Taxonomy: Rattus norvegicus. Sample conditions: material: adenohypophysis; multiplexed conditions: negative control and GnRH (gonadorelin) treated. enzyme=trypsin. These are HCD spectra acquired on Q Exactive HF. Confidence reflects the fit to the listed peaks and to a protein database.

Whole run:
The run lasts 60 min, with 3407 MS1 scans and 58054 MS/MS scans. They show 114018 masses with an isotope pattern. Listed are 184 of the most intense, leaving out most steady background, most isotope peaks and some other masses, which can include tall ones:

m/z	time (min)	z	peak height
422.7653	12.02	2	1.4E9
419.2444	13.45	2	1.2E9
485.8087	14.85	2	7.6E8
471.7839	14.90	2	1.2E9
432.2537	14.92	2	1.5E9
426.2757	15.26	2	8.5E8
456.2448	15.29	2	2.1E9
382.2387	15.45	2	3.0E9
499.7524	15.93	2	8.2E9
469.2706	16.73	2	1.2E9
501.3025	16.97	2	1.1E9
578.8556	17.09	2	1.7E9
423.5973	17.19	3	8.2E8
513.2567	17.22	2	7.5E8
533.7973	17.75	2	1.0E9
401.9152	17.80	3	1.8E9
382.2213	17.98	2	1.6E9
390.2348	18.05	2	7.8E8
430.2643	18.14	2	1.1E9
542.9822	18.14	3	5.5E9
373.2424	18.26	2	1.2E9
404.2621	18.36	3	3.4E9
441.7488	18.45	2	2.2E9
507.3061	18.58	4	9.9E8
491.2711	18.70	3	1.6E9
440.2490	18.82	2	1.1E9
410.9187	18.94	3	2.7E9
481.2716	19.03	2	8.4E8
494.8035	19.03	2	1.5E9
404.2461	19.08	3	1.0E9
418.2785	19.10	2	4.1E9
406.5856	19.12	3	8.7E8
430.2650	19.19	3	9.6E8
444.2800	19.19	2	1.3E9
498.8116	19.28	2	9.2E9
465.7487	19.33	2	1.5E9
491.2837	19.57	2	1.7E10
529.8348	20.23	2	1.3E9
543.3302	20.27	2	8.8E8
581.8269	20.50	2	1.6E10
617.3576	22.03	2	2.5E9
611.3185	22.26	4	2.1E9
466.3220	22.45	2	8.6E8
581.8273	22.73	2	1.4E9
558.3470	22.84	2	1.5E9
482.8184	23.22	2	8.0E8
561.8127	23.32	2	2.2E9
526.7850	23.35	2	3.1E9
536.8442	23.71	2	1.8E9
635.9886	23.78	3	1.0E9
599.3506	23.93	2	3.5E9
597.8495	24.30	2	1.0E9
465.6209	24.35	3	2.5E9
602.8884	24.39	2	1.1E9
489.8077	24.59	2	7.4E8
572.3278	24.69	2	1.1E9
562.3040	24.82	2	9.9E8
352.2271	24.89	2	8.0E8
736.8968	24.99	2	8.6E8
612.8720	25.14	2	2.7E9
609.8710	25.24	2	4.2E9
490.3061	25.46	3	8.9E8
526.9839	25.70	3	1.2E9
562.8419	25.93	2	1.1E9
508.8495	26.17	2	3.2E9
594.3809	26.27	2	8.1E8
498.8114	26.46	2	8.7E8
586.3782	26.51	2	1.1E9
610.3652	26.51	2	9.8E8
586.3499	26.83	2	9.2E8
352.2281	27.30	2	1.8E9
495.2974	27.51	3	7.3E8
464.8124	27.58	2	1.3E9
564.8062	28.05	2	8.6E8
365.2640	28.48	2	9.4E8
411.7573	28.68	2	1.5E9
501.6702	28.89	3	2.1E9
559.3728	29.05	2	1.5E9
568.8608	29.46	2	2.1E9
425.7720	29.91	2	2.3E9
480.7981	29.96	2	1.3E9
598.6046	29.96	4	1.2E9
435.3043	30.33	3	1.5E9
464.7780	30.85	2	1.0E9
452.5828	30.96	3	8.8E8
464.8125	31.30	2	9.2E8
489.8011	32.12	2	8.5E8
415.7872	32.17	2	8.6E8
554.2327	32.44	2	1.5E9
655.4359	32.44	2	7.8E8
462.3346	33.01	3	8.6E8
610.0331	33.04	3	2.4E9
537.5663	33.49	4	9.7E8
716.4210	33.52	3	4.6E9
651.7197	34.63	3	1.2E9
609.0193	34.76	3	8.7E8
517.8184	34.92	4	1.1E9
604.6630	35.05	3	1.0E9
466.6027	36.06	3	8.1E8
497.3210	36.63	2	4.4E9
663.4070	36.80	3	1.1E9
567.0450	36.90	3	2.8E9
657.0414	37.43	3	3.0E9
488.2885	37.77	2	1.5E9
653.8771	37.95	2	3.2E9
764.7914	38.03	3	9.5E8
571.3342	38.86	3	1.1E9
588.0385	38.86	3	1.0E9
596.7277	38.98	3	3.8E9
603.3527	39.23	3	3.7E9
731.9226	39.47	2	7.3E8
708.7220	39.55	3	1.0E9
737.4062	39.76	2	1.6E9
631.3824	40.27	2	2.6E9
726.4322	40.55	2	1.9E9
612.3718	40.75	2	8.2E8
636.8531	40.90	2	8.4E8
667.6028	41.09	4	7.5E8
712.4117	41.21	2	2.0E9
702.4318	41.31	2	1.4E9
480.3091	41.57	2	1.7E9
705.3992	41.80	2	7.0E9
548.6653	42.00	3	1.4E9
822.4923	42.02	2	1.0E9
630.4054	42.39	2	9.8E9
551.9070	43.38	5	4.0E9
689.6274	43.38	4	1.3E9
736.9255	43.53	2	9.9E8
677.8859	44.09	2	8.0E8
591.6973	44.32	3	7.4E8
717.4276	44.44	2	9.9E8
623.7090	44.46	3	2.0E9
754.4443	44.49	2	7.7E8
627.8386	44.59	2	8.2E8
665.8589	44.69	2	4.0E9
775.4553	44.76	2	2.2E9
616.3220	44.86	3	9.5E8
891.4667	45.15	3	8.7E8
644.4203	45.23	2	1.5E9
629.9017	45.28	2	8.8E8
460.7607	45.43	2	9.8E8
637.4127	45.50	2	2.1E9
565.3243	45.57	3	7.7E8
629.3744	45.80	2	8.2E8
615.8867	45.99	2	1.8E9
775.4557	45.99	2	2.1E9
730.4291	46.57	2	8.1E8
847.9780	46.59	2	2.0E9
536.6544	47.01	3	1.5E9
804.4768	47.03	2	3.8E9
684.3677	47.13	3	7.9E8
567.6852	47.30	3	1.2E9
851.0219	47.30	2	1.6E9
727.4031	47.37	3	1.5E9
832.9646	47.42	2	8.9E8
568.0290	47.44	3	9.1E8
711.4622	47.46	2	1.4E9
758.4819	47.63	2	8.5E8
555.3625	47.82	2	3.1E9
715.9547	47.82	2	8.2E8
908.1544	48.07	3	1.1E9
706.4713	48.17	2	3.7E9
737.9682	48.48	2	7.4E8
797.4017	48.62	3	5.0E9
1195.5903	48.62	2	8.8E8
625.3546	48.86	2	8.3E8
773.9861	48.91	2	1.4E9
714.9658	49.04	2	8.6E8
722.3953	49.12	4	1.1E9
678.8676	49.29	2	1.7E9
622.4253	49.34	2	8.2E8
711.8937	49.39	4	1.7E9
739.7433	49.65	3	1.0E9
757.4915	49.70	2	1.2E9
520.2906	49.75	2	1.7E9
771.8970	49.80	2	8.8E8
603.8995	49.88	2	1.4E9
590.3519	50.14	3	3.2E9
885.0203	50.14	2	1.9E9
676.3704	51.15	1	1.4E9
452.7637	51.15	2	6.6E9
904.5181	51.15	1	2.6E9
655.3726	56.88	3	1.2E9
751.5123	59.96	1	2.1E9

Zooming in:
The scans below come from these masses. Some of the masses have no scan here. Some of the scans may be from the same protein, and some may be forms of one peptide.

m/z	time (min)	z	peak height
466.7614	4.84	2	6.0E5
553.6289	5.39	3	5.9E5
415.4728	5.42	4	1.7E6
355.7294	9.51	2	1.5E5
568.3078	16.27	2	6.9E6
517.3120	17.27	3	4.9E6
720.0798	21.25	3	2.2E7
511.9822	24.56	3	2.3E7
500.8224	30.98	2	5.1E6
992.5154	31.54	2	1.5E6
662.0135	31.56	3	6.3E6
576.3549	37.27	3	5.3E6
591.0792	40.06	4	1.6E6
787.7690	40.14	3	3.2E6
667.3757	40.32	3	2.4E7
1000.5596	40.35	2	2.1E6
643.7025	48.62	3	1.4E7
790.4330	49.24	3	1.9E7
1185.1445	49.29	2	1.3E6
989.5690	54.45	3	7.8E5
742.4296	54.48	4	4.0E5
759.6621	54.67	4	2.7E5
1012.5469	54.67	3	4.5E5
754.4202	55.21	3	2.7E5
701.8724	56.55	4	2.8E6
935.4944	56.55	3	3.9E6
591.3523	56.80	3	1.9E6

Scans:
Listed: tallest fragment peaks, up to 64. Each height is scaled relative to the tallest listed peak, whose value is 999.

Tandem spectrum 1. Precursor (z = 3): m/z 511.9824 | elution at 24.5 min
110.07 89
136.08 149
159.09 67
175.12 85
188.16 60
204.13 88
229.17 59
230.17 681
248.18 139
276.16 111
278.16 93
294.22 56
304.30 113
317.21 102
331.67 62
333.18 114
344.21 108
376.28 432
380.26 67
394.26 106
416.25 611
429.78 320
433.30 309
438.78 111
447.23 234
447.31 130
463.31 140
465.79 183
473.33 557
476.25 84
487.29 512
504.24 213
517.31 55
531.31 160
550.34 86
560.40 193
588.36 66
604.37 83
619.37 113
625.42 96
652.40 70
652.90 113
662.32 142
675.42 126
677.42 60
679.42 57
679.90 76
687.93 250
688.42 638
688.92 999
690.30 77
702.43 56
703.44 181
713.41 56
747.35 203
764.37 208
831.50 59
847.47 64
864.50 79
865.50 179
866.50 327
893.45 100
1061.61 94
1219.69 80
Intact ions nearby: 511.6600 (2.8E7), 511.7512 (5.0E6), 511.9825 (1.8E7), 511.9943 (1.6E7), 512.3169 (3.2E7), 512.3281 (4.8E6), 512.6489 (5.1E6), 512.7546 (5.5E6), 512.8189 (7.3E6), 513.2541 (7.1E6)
Leading candidate: [+229.1629]-EK[+229.1629]DVMPK[+229.1629] - 0.99
Fragment assignments:
230.17,tag ion
376.28,y1
416.25,b3(2+)
465.79,b4(2+)
473.33,y2
531.31,b5(2+)
588.36,y6(2+)
604.37,y3
703.44,y4
831.50,b3
1061.61,b5

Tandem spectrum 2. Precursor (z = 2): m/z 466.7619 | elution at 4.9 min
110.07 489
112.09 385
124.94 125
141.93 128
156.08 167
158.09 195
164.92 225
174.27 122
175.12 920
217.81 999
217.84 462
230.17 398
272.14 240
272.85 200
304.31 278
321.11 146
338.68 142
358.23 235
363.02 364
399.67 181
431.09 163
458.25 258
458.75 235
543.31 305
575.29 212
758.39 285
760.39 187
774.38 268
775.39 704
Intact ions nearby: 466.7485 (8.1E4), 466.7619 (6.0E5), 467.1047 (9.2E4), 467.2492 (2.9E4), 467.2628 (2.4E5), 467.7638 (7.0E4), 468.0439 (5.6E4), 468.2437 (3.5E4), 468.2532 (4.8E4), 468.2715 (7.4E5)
Leading candidate: none found

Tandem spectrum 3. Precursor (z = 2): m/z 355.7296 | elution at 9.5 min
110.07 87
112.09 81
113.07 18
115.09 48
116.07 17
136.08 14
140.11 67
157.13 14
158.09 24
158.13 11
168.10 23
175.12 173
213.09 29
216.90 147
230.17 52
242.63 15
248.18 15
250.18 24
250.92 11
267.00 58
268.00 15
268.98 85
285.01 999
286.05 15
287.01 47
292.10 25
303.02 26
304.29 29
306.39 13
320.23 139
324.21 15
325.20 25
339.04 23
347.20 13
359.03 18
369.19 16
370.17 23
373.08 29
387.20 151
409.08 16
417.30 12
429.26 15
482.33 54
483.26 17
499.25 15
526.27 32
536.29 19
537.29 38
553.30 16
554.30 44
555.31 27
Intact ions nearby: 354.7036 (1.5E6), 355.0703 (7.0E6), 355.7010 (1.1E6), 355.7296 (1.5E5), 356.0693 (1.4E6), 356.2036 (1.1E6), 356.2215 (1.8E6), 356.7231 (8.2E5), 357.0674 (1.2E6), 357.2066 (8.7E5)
Leading candidate: unidentified

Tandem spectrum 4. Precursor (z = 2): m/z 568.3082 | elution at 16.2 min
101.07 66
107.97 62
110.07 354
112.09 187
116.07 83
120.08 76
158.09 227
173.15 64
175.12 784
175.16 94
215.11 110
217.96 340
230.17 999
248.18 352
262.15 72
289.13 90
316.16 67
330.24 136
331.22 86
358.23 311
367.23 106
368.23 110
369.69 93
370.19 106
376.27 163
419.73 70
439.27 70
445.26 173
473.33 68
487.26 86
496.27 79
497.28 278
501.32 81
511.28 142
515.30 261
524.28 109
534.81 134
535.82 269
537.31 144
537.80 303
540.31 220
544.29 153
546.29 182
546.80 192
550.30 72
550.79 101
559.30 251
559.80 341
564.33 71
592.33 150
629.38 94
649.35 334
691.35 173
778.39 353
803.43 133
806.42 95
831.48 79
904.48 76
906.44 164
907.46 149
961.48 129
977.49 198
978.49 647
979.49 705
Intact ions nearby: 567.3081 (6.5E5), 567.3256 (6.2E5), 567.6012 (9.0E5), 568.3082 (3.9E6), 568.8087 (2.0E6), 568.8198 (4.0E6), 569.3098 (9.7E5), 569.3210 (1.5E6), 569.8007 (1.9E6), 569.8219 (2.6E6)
Leading candidate: [+229.1629]-QSFGPGTGR - 0.99
Fragment assignments:
101.07,Imm-Q
112.09,Imm-R-NH3
120.08,Imm-F
158.09,y1-NH3
175.12,y1
215.11,y2-NH3
230.17,tag ion
316.16,y3-NH3
330.24,a1
358.23,b1
445.26,b2
487.26,y5
544.29,y6
559.30,p-H2O(2+)
559.80,p-NH3(2+)
564.33,a3
592.33,b3
649.35,b4
691.35,y7
778.39,y8
803.43,b6
904.48,b7
Looks chimeric with: [+229.1629]-TAVQTTMR/2 at m/z 568.82, with b3 501.32, b4 629.38, y7 806.42, b6 831.48

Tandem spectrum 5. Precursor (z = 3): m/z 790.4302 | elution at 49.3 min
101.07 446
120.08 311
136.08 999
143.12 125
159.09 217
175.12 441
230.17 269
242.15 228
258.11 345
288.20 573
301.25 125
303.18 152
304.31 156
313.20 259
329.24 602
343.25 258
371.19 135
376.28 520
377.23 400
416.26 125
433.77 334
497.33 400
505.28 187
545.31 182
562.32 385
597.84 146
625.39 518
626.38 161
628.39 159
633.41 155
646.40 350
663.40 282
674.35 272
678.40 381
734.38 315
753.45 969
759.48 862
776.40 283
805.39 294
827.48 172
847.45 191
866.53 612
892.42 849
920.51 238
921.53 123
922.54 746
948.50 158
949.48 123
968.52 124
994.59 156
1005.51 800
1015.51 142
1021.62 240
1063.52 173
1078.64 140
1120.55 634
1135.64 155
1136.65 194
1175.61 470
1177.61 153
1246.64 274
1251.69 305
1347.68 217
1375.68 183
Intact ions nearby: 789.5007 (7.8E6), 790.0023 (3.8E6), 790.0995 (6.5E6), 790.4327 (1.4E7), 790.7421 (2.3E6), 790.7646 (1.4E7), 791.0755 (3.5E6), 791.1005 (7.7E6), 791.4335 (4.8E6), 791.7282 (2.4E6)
Leading candidate: [+229.1629]-VPAQQLQEAGILSMEELQR - 0.99
Fragment assignments:
101.07,Imm-Q
175.12,y1
230.17,tag ion
242.15,internal AGI
258.11,internal EAG
301.25,a1
303.18,y2
329.24,b1
371.19,internal LQE
416.26,y3
497.33,b3
545.31,y4
625.39,b4
674.35,y5
753.45,b5
805.39,y6
866.53,b6
892.42,y7
994.59,b7
1005.51,y8
1175.61,y10
1246.64,y11
1251.69,b10
1375.68,y12

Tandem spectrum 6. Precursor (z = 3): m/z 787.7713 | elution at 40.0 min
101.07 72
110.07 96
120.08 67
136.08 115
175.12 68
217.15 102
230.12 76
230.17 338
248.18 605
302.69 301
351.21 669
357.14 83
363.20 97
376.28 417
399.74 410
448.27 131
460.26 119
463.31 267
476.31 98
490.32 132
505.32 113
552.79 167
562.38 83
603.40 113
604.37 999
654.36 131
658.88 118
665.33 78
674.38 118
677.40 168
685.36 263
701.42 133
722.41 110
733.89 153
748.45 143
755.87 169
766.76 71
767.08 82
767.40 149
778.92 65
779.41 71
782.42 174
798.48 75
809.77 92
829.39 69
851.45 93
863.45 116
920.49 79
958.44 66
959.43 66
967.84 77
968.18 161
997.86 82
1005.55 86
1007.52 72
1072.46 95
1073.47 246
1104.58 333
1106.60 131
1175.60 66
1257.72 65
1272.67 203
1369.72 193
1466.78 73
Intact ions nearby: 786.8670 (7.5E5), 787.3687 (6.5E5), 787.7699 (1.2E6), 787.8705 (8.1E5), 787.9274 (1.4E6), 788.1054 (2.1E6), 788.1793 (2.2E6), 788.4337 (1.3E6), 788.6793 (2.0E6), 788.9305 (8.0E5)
Leading candidate: [+229.1629]-VFQPPPPPPAPSGDAATEK[+229.1629] - 0.99
Fragment assignments:
101.07,Imm-Q
120.08,Imm-F
230.17,tag ion
357.14,internal PSGD
363.20,internal PPPA
376.28,y1
460.26,internal PPPPA
476.31,b2
505.32,y2
552.79,y9(2+)
604.37,b3
677.40,y4
685.36,y12(2+)
701.42,b4
733.89,y13(2+)
748.45,y5
782.42,y14(2+)
798.48,b5
920.49,y7
1007.52,y8
1104.58,y9
1175.60,y10
1257.72,b10
1272.67,y11
1369.72,y12
1466.78,y13

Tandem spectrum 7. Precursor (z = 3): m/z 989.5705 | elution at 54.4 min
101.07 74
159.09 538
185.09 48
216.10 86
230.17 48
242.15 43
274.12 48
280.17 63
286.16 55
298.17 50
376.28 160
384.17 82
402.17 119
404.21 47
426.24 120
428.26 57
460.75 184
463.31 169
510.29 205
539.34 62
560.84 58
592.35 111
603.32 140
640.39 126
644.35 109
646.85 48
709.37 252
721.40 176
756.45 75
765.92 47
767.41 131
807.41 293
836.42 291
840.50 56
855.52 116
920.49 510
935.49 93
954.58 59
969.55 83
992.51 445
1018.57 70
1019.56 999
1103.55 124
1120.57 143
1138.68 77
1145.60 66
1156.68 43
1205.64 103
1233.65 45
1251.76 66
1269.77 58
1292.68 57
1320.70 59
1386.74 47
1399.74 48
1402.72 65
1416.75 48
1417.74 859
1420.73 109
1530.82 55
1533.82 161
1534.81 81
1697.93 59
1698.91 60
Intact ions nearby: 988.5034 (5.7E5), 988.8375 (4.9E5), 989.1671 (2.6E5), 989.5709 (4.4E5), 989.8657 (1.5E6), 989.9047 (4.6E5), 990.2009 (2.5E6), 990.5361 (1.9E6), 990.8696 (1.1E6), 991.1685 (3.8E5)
Leading candidate: [+229.1629]-LQVGEVVTTIPTIGFNVETVTYK[+229.1629] - 0.90
Fragment assignments:
101.07,Imm-Q
230.17,tag ion
376.28,y1
539.34,y2
640.39,y3
756.45,b5
840.50,y5
855.52,b6
954.58,b7
969.55,y6
1138.68,b9-H2O
1156.68,b9
1251.76,b10-H2O
1269.77,b10
1386.74,y10
1697.93,y13

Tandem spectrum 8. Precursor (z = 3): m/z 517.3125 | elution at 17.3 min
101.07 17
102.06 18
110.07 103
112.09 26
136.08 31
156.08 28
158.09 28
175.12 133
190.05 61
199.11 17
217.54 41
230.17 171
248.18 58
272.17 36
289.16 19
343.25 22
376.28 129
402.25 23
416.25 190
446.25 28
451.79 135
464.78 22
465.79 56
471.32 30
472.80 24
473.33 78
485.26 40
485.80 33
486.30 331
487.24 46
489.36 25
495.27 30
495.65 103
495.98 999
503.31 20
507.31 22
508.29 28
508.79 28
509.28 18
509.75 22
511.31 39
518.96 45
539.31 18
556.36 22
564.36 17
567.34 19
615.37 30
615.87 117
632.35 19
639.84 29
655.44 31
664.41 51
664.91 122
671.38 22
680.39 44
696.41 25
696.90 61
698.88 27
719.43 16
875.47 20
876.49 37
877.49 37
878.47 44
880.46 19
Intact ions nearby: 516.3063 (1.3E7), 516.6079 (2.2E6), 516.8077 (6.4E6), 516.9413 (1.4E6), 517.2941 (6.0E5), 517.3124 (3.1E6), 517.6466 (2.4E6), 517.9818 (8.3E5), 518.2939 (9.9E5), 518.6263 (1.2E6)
Relative to scan 1, this peptide measures about 15.99 Da heavier. The peaks in common include scan 1's b3(2+), b4(2+), y1 and y2. Shifted by that mass, divided by the ion's charge: scan 1's b5(2+) to 539.31, y4 to 719.43.
Leading candidate: [+229.1629]-EK[+229.1629]DVM[+15.9949]PK[+229.1629] - 0.90
Fragment assignments:
102.06,Imm-E
230.17,tag ion
376.28,y1
416.25,b3(2+)
465.79,b4(2+)
473.33,y2
495.98,p-CH4SO(3+)
511.31,p-H2O(3+)
539.31,b5(2+)
655.44,y4-CH4SO
719.43,y4

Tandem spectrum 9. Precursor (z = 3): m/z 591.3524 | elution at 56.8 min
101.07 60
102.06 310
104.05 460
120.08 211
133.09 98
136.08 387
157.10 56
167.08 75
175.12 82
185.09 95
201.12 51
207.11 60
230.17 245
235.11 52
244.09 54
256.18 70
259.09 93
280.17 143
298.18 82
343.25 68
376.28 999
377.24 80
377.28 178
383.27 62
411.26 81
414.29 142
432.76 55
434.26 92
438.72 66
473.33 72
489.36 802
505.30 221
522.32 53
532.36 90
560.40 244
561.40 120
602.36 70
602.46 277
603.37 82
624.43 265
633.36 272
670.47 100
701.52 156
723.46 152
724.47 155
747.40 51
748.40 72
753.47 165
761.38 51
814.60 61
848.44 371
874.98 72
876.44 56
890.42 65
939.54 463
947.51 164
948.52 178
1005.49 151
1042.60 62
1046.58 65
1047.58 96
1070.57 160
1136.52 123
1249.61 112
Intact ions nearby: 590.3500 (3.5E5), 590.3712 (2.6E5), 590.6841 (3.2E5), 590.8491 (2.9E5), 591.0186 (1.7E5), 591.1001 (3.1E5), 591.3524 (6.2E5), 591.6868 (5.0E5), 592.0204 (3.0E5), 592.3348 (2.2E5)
Leading candidate: [+229.1629]-ILITIVEEVETQR - 0.90
Fragment assignments:
101.07,Imm-Q
102.06,Imm-E
175.12,y1
230.17,tag ion
343.25,b1
670.47,b4
761.38,y6
890.42,y7
Looks chimeric with: [+229.1629]-TVTAMDVVYALK[+229.1629]/3 at m/z 590.35, with y1 376.28, y2 489.36, y3 560.40, y4 723.46, b6 848.44, b7 947.51, b8 1046.58

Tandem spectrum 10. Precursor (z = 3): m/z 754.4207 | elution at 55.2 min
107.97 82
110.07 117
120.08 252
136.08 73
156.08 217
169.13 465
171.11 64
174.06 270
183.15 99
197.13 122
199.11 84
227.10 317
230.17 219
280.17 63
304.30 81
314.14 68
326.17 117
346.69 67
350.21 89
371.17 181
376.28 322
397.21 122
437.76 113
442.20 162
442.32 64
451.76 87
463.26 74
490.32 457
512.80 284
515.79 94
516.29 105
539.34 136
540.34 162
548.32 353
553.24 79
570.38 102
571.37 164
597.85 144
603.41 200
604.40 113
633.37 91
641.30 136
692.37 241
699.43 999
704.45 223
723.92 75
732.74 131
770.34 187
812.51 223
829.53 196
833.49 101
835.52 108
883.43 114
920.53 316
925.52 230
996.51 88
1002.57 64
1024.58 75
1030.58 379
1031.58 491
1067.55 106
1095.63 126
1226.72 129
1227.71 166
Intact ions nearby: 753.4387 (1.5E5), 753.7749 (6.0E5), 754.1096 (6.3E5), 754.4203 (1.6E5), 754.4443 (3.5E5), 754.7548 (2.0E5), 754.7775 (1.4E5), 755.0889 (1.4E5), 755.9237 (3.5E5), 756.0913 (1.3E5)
Leading candidate: [+229.1629]-DLLQPEVAVALLEAQAGTGH - 0.99
Fragment assignments:
110.07,Imm-H
156.08,y1
230.17,tag ion
314.14,y3
326.17,internal PEV
371.17,y4
397.21,internal PEVA
442.20,y5
553.24,y6-NH3
571.37,b3
641.30,y7
699.43,b4
770.34,y8
883.43,y9
925.52,b6
996.51,y10
1024.58,b7
1067.55,y11
1095.63,b8

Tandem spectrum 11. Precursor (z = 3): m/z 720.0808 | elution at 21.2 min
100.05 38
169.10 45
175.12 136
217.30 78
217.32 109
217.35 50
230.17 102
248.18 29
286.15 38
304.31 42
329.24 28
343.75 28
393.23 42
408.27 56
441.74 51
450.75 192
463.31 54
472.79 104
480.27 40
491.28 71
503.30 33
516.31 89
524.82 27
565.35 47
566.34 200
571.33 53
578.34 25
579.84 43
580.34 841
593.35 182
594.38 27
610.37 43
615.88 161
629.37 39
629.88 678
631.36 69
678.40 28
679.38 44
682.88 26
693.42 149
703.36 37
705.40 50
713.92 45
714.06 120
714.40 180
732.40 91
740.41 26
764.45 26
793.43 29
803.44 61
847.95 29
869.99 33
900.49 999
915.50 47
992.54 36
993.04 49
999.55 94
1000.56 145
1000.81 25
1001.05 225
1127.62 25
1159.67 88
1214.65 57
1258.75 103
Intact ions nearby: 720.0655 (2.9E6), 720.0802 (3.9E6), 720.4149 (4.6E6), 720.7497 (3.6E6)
Leading candidate: [+229.1629]-VK[+229.1629]EESQVPATQTVQR - 0.99
Fragment assignments:
169.10,internal PA
175.12,y1
230.17,tag ion
286.15,y2-NH3
329.24,b1
343.75,b2(2+)
408.27,b3(2+)
441.74,y8-H2O(2+)
450.75,y8(2+)
472.79,b4(2+)
491.28,y9-H2O(2+)
503.30,y4
516.31,b5(2+)
571.33,b6-H2O(2+)
580.34,b6(2+)
629.88,b7(2+)
678.40,b8(2+)
713.92,b9(2+)
714.40,p-NH3(3+)
732.40,y6
764.45,b10(2+)
803.44,y7
869.99,b12-H2O(2+)
900.49,y8
915.50,y14(2+)
999.55,y9
1127.62,y10
1159.67,b6
1214.65,y11
1258.75,b7

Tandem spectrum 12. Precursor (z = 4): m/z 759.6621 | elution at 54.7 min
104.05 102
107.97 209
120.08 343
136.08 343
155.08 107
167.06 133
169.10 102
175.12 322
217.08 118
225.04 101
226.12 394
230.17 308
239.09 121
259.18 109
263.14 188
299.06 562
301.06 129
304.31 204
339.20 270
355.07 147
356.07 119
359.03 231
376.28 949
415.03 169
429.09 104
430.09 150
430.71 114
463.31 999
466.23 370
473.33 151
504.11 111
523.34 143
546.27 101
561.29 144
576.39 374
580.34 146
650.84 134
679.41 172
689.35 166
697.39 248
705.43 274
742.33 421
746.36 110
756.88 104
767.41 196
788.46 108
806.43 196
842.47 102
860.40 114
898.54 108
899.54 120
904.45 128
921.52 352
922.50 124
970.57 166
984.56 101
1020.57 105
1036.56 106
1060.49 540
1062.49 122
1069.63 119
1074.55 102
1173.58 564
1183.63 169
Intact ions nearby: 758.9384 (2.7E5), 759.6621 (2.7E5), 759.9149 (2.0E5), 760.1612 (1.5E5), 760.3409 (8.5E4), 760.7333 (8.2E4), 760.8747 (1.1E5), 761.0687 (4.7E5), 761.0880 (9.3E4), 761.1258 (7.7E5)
Leading candidate: [+229.1629]-MEAQGNAELPQLLGAVYVSEELSK[+229.1629] with an M+1 precursor - 0.98
Fragment assignments:
104.05,Imm-M
136.08,Imm-Y
230.17,tag ion
339.20,internal LPQ
376.28,y1
463.31,y2
561.29,b3
576.39,y3
580.34,internal PQLLGA
689.35,b4
705.43,y4
746.36,b5
860.40,b6
921.52,y6
1020.57,y7
1060.49,b8
1173.58,b9
1183.63,y8

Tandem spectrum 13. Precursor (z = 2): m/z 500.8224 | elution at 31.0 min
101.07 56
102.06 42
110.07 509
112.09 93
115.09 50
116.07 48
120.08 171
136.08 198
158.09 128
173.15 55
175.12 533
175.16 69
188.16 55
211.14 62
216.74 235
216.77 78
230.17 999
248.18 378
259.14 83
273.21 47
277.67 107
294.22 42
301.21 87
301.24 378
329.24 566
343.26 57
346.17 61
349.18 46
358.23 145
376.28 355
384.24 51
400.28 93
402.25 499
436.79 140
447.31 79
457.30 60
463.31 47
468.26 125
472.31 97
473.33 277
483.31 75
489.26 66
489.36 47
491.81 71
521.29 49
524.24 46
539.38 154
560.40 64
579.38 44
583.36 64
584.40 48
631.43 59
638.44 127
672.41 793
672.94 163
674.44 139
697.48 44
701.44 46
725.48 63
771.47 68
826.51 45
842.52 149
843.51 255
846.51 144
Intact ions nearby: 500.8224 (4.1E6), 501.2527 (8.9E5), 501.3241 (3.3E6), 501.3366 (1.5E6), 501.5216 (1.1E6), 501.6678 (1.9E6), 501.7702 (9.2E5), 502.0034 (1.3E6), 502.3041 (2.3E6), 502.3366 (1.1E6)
Leading candidate: [+229.1629]-VPLVSTR - 0.90
Fragment assignments:
112.09,Imm-R-NH3
158.09,y1-NH3
175.12,y1
230.17,tag ion
259.14,y2-NH3
301.24,a1
329.24,b1
346.17,y3-NH3
491.81,p-H2O(2+)
539.38,b3
638.44,b4
672.41,y6
697.48,a5
725.48,b5

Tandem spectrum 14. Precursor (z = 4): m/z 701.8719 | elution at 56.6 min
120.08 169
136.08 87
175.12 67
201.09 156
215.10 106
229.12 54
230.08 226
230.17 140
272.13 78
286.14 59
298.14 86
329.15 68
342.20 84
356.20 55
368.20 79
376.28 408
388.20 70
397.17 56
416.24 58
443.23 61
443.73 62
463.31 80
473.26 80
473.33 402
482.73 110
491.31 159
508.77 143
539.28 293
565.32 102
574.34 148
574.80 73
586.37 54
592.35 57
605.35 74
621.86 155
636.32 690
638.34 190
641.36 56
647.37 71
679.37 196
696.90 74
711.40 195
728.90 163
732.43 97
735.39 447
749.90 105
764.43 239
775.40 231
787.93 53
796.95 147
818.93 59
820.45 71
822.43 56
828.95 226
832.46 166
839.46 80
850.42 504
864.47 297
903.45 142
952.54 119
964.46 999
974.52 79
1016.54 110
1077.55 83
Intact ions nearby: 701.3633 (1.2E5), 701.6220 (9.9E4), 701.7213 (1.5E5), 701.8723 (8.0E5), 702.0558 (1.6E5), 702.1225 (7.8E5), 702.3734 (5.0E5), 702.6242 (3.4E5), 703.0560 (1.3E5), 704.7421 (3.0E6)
Leading candidate: [+229.1629]-ADGYVDNLAEAVDLLLQHM[+15.9949]DK[+229.1629] - 0.99
Fragment assignments:
136.08,Imm-Y
201.09,internal AE
215.10,internal VD
229.12,internal DL
230.08,internal DN
230.17,tag ion
272.13,internal AEA
286.14,internal AVD
329.15,internal VDN
342.20,internal DLL
356.20,y4-CH4SO(2+)
376.28,y1
388.20,y4(2+)
416.24,b2
443.23,y5-H2O(2+)
443.73,y5-H2O(2+) iso1
473.26,b3
491.31,y2
508.77,y6(2+)
565.32,y7(2+)
574.34,y3-CH4SO
621.86,y8(2+)
636.32,b4
638.34,y3
647.37,y9-CH4SO(2+)
679.37,y9(2+)
696.90,y10-CH4SO(2+)
711.40,y4-CH4SO
728.90,y10(2+)
732.43,y11-CH4SO(2+)
735.39,b5
764.43,y11(2+)
775.40,y4
796.95,y12-CH4SO(2+)
828.95,y12(2+)
832.46,y13-CH4SO(2+)
839.46,y5-CH4SO
850.42,b6
864.47,y13(2+)
903.45,y5
964.46,b7
1016.54,y6
1077.55,b8

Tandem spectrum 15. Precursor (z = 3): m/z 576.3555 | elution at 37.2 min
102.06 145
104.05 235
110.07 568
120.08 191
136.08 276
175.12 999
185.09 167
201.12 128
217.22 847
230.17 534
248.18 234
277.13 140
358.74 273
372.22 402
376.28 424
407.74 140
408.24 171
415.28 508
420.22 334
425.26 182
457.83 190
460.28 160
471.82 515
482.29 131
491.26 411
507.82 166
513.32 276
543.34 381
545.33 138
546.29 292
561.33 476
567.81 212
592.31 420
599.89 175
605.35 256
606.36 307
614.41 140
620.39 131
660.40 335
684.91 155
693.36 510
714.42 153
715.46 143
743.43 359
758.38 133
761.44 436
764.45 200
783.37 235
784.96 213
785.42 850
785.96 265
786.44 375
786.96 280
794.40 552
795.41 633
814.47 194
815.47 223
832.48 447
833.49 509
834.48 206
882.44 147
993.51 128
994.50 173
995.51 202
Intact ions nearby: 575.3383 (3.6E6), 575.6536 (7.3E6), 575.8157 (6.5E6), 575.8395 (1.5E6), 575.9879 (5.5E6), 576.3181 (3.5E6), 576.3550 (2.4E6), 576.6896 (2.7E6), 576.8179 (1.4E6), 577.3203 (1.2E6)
Leading candidate: [+229.1629]-K[+229.1629]ELIPAEEALR - 0.99
Fragment assignments:
102.06,Imm-E
175.12,y1
230.17,tag ion
358.74,b2(2+)
415.28,b3(2+)
471.82,b4(2+)
620.39,b7(2+)
684.91,b8(2+)
785.42,y7

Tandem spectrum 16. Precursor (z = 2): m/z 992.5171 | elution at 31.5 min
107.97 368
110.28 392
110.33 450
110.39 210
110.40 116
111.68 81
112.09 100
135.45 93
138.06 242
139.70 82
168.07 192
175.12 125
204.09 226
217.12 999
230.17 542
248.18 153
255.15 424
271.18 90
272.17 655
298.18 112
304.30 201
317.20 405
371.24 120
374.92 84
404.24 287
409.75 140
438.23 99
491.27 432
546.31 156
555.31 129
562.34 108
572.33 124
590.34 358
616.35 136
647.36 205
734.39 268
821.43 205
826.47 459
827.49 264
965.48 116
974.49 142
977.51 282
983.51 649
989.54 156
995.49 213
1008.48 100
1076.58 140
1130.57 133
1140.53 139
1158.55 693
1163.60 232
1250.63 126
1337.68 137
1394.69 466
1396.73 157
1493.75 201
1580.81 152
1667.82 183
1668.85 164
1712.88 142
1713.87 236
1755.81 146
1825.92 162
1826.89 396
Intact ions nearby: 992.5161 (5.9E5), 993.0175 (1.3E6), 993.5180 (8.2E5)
Leading candidate: [+229.1629]-SSSVGSSSSYPISSAVPR - 0.99
Fragment assignments:
112.09,Imm-R-NH3
175.12,y1
230.17,tag ion
255.15,y2-NH3
272.17,y2
298.18,internal PIS
317.20,b1
371.24,y3
404.24,b2
491.27,b3
555.31,internal PISSAV
562.34,a4
572.33,b4-H2O
590.34,b4
616.35,y6
647.36,b5
734.39,b6
821.43,b7
826.47,y8
983.51,p-H2O(2+)
989.54,y9
995.49,b9
1076.58,y10
1140.53,b10-H2O
1158.55,b10
1163.60,y11
1250.63,y12
1337.68,y13
1394.69,y14
1493.75,y15
1580.81,y16
1667.82,y17
1712.88,b16

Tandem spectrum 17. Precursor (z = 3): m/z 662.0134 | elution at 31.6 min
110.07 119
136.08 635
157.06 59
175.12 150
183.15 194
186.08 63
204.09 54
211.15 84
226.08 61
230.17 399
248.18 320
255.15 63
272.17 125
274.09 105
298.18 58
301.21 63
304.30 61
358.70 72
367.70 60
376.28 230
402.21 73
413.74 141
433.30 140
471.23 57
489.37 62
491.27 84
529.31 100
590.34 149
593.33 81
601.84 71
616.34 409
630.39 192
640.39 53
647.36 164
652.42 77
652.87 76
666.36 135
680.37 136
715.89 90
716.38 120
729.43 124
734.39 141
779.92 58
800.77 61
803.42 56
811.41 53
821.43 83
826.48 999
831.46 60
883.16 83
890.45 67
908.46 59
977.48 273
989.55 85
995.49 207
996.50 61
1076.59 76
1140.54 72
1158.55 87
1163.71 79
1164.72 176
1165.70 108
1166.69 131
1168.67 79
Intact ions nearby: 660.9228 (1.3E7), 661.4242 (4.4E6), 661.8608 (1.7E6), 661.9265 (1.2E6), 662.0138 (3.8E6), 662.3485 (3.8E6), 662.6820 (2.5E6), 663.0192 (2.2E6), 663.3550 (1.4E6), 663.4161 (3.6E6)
The same neutral mass as scan 16, at another charge and at about the same time. Recurring here: that scan's b9, b10, y1, y2, y6, y8, y9 and y10.
Leading candidate: [+229.1629]-SSSVGSSSSYPISSAVPR - 0.99
Fragment assignments:
136.08,Imm-Y
175.12,y1
183.15,internal PI-CO
211.15,internal PI
230.17,tag ion
255.15,y2-NH3
272.17,y2
298.18,internal PIS
413.74,y8(2+)
491.27,b3
529.31,y5
590.34,b4
616.34,y6
647.36,b5
716.38,b6-H2O
729.43,y7
734.39,b6
803.42,b7-H2O
821.43,b7
826.48,y8
890.45,b8-H2O
908.46,b8
977.48,b9-H2O
989.55,y9
995.49,b9
1076.59,y10
1140.54,b10-H2O
1158.55,b10

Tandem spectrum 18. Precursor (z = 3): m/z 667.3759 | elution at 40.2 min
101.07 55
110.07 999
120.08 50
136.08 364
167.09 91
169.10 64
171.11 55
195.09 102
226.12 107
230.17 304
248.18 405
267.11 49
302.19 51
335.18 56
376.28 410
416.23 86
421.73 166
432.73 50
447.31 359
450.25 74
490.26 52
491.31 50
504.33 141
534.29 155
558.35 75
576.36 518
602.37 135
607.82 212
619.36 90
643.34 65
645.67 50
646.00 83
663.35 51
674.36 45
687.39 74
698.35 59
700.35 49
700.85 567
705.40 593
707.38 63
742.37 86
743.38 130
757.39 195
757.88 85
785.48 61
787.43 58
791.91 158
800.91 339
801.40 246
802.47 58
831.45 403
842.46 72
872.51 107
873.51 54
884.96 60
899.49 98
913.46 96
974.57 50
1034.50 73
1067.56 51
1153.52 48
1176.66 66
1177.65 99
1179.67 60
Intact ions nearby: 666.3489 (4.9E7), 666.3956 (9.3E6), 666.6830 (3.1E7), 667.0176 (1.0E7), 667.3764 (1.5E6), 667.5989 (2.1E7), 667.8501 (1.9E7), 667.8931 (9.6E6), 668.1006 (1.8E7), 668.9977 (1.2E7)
Leading candidate: [+229.1629]-ALGSLGGSPSLPDQDK[+229.1629] - 0.90
Fragment assignments:
101.07,Imm-Q
230.17,tag ion
376.28,y1
416.23,y5(2+)
491.31,y2
558.35,b4
619.36,y3
785.48,b7
831.45,y5
872.51,b8

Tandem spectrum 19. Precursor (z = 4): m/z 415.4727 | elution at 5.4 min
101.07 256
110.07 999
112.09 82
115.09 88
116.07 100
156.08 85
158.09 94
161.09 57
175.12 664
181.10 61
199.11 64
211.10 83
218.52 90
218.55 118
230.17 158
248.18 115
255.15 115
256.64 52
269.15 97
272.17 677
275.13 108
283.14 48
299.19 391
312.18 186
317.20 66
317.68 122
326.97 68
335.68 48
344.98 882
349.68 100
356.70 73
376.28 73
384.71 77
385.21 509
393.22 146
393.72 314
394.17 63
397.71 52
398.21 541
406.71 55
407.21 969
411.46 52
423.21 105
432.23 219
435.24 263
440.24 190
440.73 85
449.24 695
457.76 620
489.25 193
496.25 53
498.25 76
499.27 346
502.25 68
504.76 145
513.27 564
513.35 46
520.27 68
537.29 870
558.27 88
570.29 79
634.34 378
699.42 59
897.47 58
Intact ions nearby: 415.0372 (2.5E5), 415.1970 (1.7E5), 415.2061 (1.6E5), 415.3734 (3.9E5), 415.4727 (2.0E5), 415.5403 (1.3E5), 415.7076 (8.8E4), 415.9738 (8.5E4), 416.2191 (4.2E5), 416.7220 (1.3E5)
Leading candidate: [+229.1629]-DRGPGGQQPPQHR - 0.99
Fragment assignments:
101.07,Imm-Q
110.07,Imm-H
112.09,Imm-R-NH3
158.09,y1-NH3
175.12,y1
230.17,tag ion
269.15,y4(2+)
312.18,y2
317.20,a1
317.68,y5(2+)
356.70,b5(2+)
385.21,b6(2+)
423.21,y3-NH3
440.24,y3
440.73,b7-NH3(2+)
449.24,b7(2+)
504.76,b8-NH3(2+)
513.27,b8(2+)
520.27,y4-NH3
537.29,y4
634.34,y5
897.47,b7

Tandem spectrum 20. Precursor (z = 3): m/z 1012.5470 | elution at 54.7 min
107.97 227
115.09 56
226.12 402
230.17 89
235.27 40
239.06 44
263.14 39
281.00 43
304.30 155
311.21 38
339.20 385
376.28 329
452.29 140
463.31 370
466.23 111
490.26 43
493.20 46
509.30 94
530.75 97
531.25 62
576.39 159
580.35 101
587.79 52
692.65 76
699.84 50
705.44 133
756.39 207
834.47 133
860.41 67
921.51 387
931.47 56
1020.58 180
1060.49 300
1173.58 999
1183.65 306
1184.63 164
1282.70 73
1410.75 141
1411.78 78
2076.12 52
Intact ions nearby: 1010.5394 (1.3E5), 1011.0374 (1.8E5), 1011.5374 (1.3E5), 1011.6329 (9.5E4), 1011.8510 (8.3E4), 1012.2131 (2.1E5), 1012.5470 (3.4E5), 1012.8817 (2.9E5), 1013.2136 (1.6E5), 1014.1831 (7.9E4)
Leading candidate: [+229.1629]-MEAQGNAELPQLLGAVYVSEELSK[+229.1629] with an M+1 precursor - 0.99
Fragment assignments:
226.12,internal PQ
230.17,tag ion
263.14,internal VY
339.20,internal LPQ
376.28,y1
452.29,internal LPQL
463.31,y2
490.26,b2
509.30,internal PQLLG
576.39,y3
580.35,internal PQLLGA
705.44,y4
834.47,y5
860.41,b6
921.51,y6
1020.58,y7
1060.49,b8
1173.58,b9
1183.65,y8
1282.70,y9
1410.75,y11

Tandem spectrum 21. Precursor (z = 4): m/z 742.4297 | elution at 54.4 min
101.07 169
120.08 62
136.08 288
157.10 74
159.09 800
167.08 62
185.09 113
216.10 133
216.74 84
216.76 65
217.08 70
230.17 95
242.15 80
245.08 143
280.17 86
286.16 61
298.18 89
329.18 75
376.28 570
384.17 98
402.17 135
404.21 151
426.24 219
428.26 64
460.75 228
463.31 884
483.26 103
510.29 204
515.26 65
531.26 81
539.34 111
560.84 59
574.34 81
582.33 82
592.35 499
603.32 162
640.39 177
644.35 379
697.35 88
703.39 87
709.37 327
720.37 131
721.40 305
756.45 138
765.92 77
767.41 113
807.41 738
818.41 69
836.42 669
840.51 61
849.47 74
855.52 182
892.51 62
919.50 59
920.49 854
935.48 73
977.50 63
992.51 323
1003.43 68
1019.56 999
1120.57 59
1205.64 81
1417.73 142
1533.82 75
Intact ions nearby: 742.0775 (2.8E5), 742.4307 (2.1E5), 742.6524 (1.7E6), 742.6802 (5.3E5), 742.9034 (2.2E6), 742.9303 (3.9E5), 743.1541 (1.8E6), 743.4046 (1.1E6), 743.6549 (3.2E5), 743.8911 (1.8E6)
The same neutral mass as scan 7, in a different charge state and at about the same time. Shared peaks include scan 7's b5, b6, y1, y2, y3 and y5.
Leading candidate: [+229.1629]-LQVGEVVTTIPTIGFNVETVTYK[+229.1629] - 0.90
Fragment assignments:
101.07,Imm-Q
120.08,Imm-F
136.08,Imm-Y
230.17,tag ion
376.28,y1
539.34,y2
640.39,y3
756.45,b5
840.51,y5
849.47,y13(2+)
855.52,b6

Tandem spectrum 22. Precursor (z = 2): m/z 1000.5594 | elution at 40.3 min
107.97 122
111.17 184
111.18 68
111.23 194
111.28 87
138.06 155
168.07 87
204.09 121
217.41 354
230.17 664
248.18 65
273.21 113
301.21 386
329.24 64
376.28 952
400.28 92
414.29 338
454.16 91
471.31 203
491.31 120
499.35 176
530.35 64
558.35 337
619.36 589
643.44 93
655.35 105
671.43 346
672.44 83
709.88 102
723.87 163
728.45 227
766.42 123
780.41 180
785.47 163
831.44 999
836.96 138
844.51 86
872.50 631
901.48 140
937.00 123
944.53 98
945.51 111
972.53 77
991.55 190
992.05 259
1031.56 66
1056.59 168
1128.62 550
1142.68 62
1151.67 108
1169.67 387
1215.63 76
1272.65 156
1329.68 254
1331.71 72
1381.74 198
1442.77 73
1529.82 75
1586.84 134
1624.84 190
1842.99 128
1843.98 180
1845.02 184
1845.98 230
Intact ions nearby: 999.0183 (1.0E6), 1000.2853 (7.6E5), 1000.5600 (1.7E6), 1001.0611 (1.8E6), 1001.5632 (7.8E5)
The same neutral mass as scan 18, in a different charge state and at about the same time. Shared peaks include that scan's b4, b7, b8, y1, y2, y3 and y5.
Leading candidate: [+229.1629]-ALGSLGGSPSLPDQDK[+229.1629] - 0.99
Fragment assignments:
230.17,tag ion
273.21,a1
301.21,b1
376.28,y1
414.29,b2
471.31,b3
491.31,y2
530.35,a4
558.35,b4
619.36,y3
643.44,a5
671.43,b5
728.45,b6
785.47,b7
831.44,y5
844.51,a8
872.50,b8
944.53,y6
991.55,p-H2O(2+)
992.05,p-NH3(2+)
1031.56,y7
1056.59,b10
1128.62,y8
1151.67,b11-H2O
1169.67,b11
1215.63,y9
1272.65,y10
1329.68,y11
1381.74,b13
1442.77,y12
1529.82,y13
1586.84,y14
1624.84,b15

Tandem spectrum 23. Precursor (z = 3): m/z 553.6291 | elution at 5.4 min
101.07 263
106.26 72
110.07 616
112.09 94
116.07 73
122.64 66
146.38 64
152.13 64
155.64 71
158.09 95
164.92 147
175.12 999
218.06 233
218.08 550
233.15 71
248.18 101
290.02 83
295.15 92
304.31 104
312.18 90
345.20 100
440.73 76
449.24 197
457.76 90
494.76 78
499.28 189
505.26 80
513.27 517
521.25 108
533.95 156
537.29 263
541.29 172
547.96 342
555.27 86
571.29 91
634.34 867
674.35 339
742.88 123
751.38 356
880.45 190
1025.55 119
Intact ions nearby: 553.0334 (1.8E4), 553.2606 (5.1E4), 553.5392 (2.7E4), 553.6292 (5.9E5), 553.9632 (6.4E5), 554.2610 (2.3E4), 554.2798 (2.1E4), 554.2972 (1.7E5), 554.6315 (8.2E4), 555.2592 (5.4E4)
Same neutral mass as scan 19, in a different charge state and at about the same time. Recurring here: scan 19's b7(2+), b8(2+), y1, y2, y4 and y5.
Leading candidate: [+229.1629]-DRGPGGQQPPQHR - 0.99
Fragment assignments:
101.07,Imm-Q
110.07,Imm-H
112.09,Imm-R-NH3
158.09,y1-NH3
175.12,y1
295.15,y2-NH3
312.18,y2
345.20,b1
440.73,b7-NH3(2+)
449.24,b7(2+)
513.27,b8(2+)
537.29,y4
541.29,b3-NH3
547.96,p-NH3(3+)
571.29,y11-NH3(2+)
634.34,y5
674.35,b11(2+)
742.88,b12(2+)
880.45,b7-NH3

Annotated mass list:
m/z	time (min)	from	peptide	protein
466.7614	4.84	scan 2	unknown	-
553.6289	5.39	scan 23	[+229.1629]-DRGPGGQQPPQHR	Ppp1r9b
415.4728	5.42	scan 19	[+229.1629]-DRGPGGQQPPQHR	Ppp1r9b
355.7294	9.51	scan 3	unknown	-
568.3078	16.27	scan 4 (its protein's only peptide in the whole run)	[+229.1629]-QSFGPGTGR	Cd5l (rests on one peptide)
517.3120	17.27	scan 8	[+229.1629]-EK[+229.1629]DVM[+15.9949]PK[+229.1629]	Akap12
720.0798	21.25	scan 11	[+229.1629]-VK[+229.1629]EESQVPATQTVQR	Akap12
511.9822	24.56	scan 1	[+229.1629]-EK[+229.1629]DVMPK[+229.1629]	Akap12
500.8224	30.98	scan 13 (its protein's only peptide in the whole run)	[+229.1629]-VPLVSTR	Tmem231 (rests on one peptide)
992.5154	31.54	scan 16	[+229.1629]-SSSVGSSSSYPISSAVPR	Plec
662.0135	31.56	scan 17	[+229.1629]-SSSVGSSSSYPISSAVPR	Plec
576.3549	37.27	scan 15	[+229.1629]-K[+229.1629]ELIPAEEALR	Plec
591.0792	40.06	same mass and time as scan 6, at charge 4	[+229.1629]-VFQPPPPPPAPSGDAATEK[+229.1629]	Ppp1r9b
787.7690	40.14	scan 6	[+229.1629]-VFQPPPPPPAPSGDAATEK[+229.1629]	Ppp1r9b
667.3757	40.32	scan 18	[+229.1629]-ALGSLGGSPSLPDQDK[+229.1629]	Akap12
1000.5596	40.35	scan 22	[+229.1629]-ALGSLGGSPSLPDQDK[+229.1629]	Akap12
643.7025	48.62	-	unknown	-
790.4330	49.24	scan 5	[+229.1629]-VPAQQLQEAGILSMEELQR	Plec
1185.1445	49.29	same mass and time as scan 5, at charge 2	[+229.1629]-VPAQQLQEAGILSMEELQR	Plec
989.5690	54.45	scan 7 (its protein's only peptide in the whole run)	[+229.1629]-LQVGEVVTTIPTIGFNVETVTYK[+229.1629]	Arl1 (rests on one peptide)
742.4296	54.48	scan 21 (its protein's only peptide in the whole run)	[+229.1629]-LQVGEVVTTIPTIGFNVETVTYK[+229.1629]	Arl1 (rests on one peptide)
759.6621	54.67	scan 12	[+229.1629]-MEAQGNAELPQLLGAVYVSEELSK[+229.1629] with an M+1 precursor	Akap12
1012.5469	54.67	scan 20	[+229.1629]-MEAQGNAELPQLLGAVYVSEELSK[+229.1629] with an M+1 precursor	Akap12
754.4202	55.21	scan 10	[+229.1629]-DLLQPEVAVALLEAQAGTGH	Plec
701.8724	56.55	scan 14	[+229.1629]-ADGYVDNLAEAVDLLLQHM[+15.9949]DK[+229.1629]	Lhpp
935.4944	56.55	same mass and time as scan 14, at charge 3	[+229.1629]-ADGYVDNLAEAVDLLLQHM[+15.9949]DK[+229.1629]	Lhpp
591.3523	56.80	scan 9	[+229.1629]-ILITIVEEVETQR	Plec

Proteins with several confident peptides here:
- Scans 1, 8, 11, 12, 18, 20 and 22: 4 peptides of A-kinase anchor protein 12 (Akap12, Q5QD51). These scans cover residues 843-866, 1029-1043, 1067-1073 and 1345-1360 of its 1687 residues.
- Scans 5, 9, 10, 15, 16 and 17: 5 peptides of Plectin (Plec, P30427). These scans cover residues 2793-2811, 3187-3206, 3427-3439, 3928-3938 and 4387-4404 of its 4687 residues.
- Scans 6, 19 and 23: 2 peptides of Neurabin-2 (Ppp1r9b, O35274). These scans cover residues 250-281 of its 817 residues.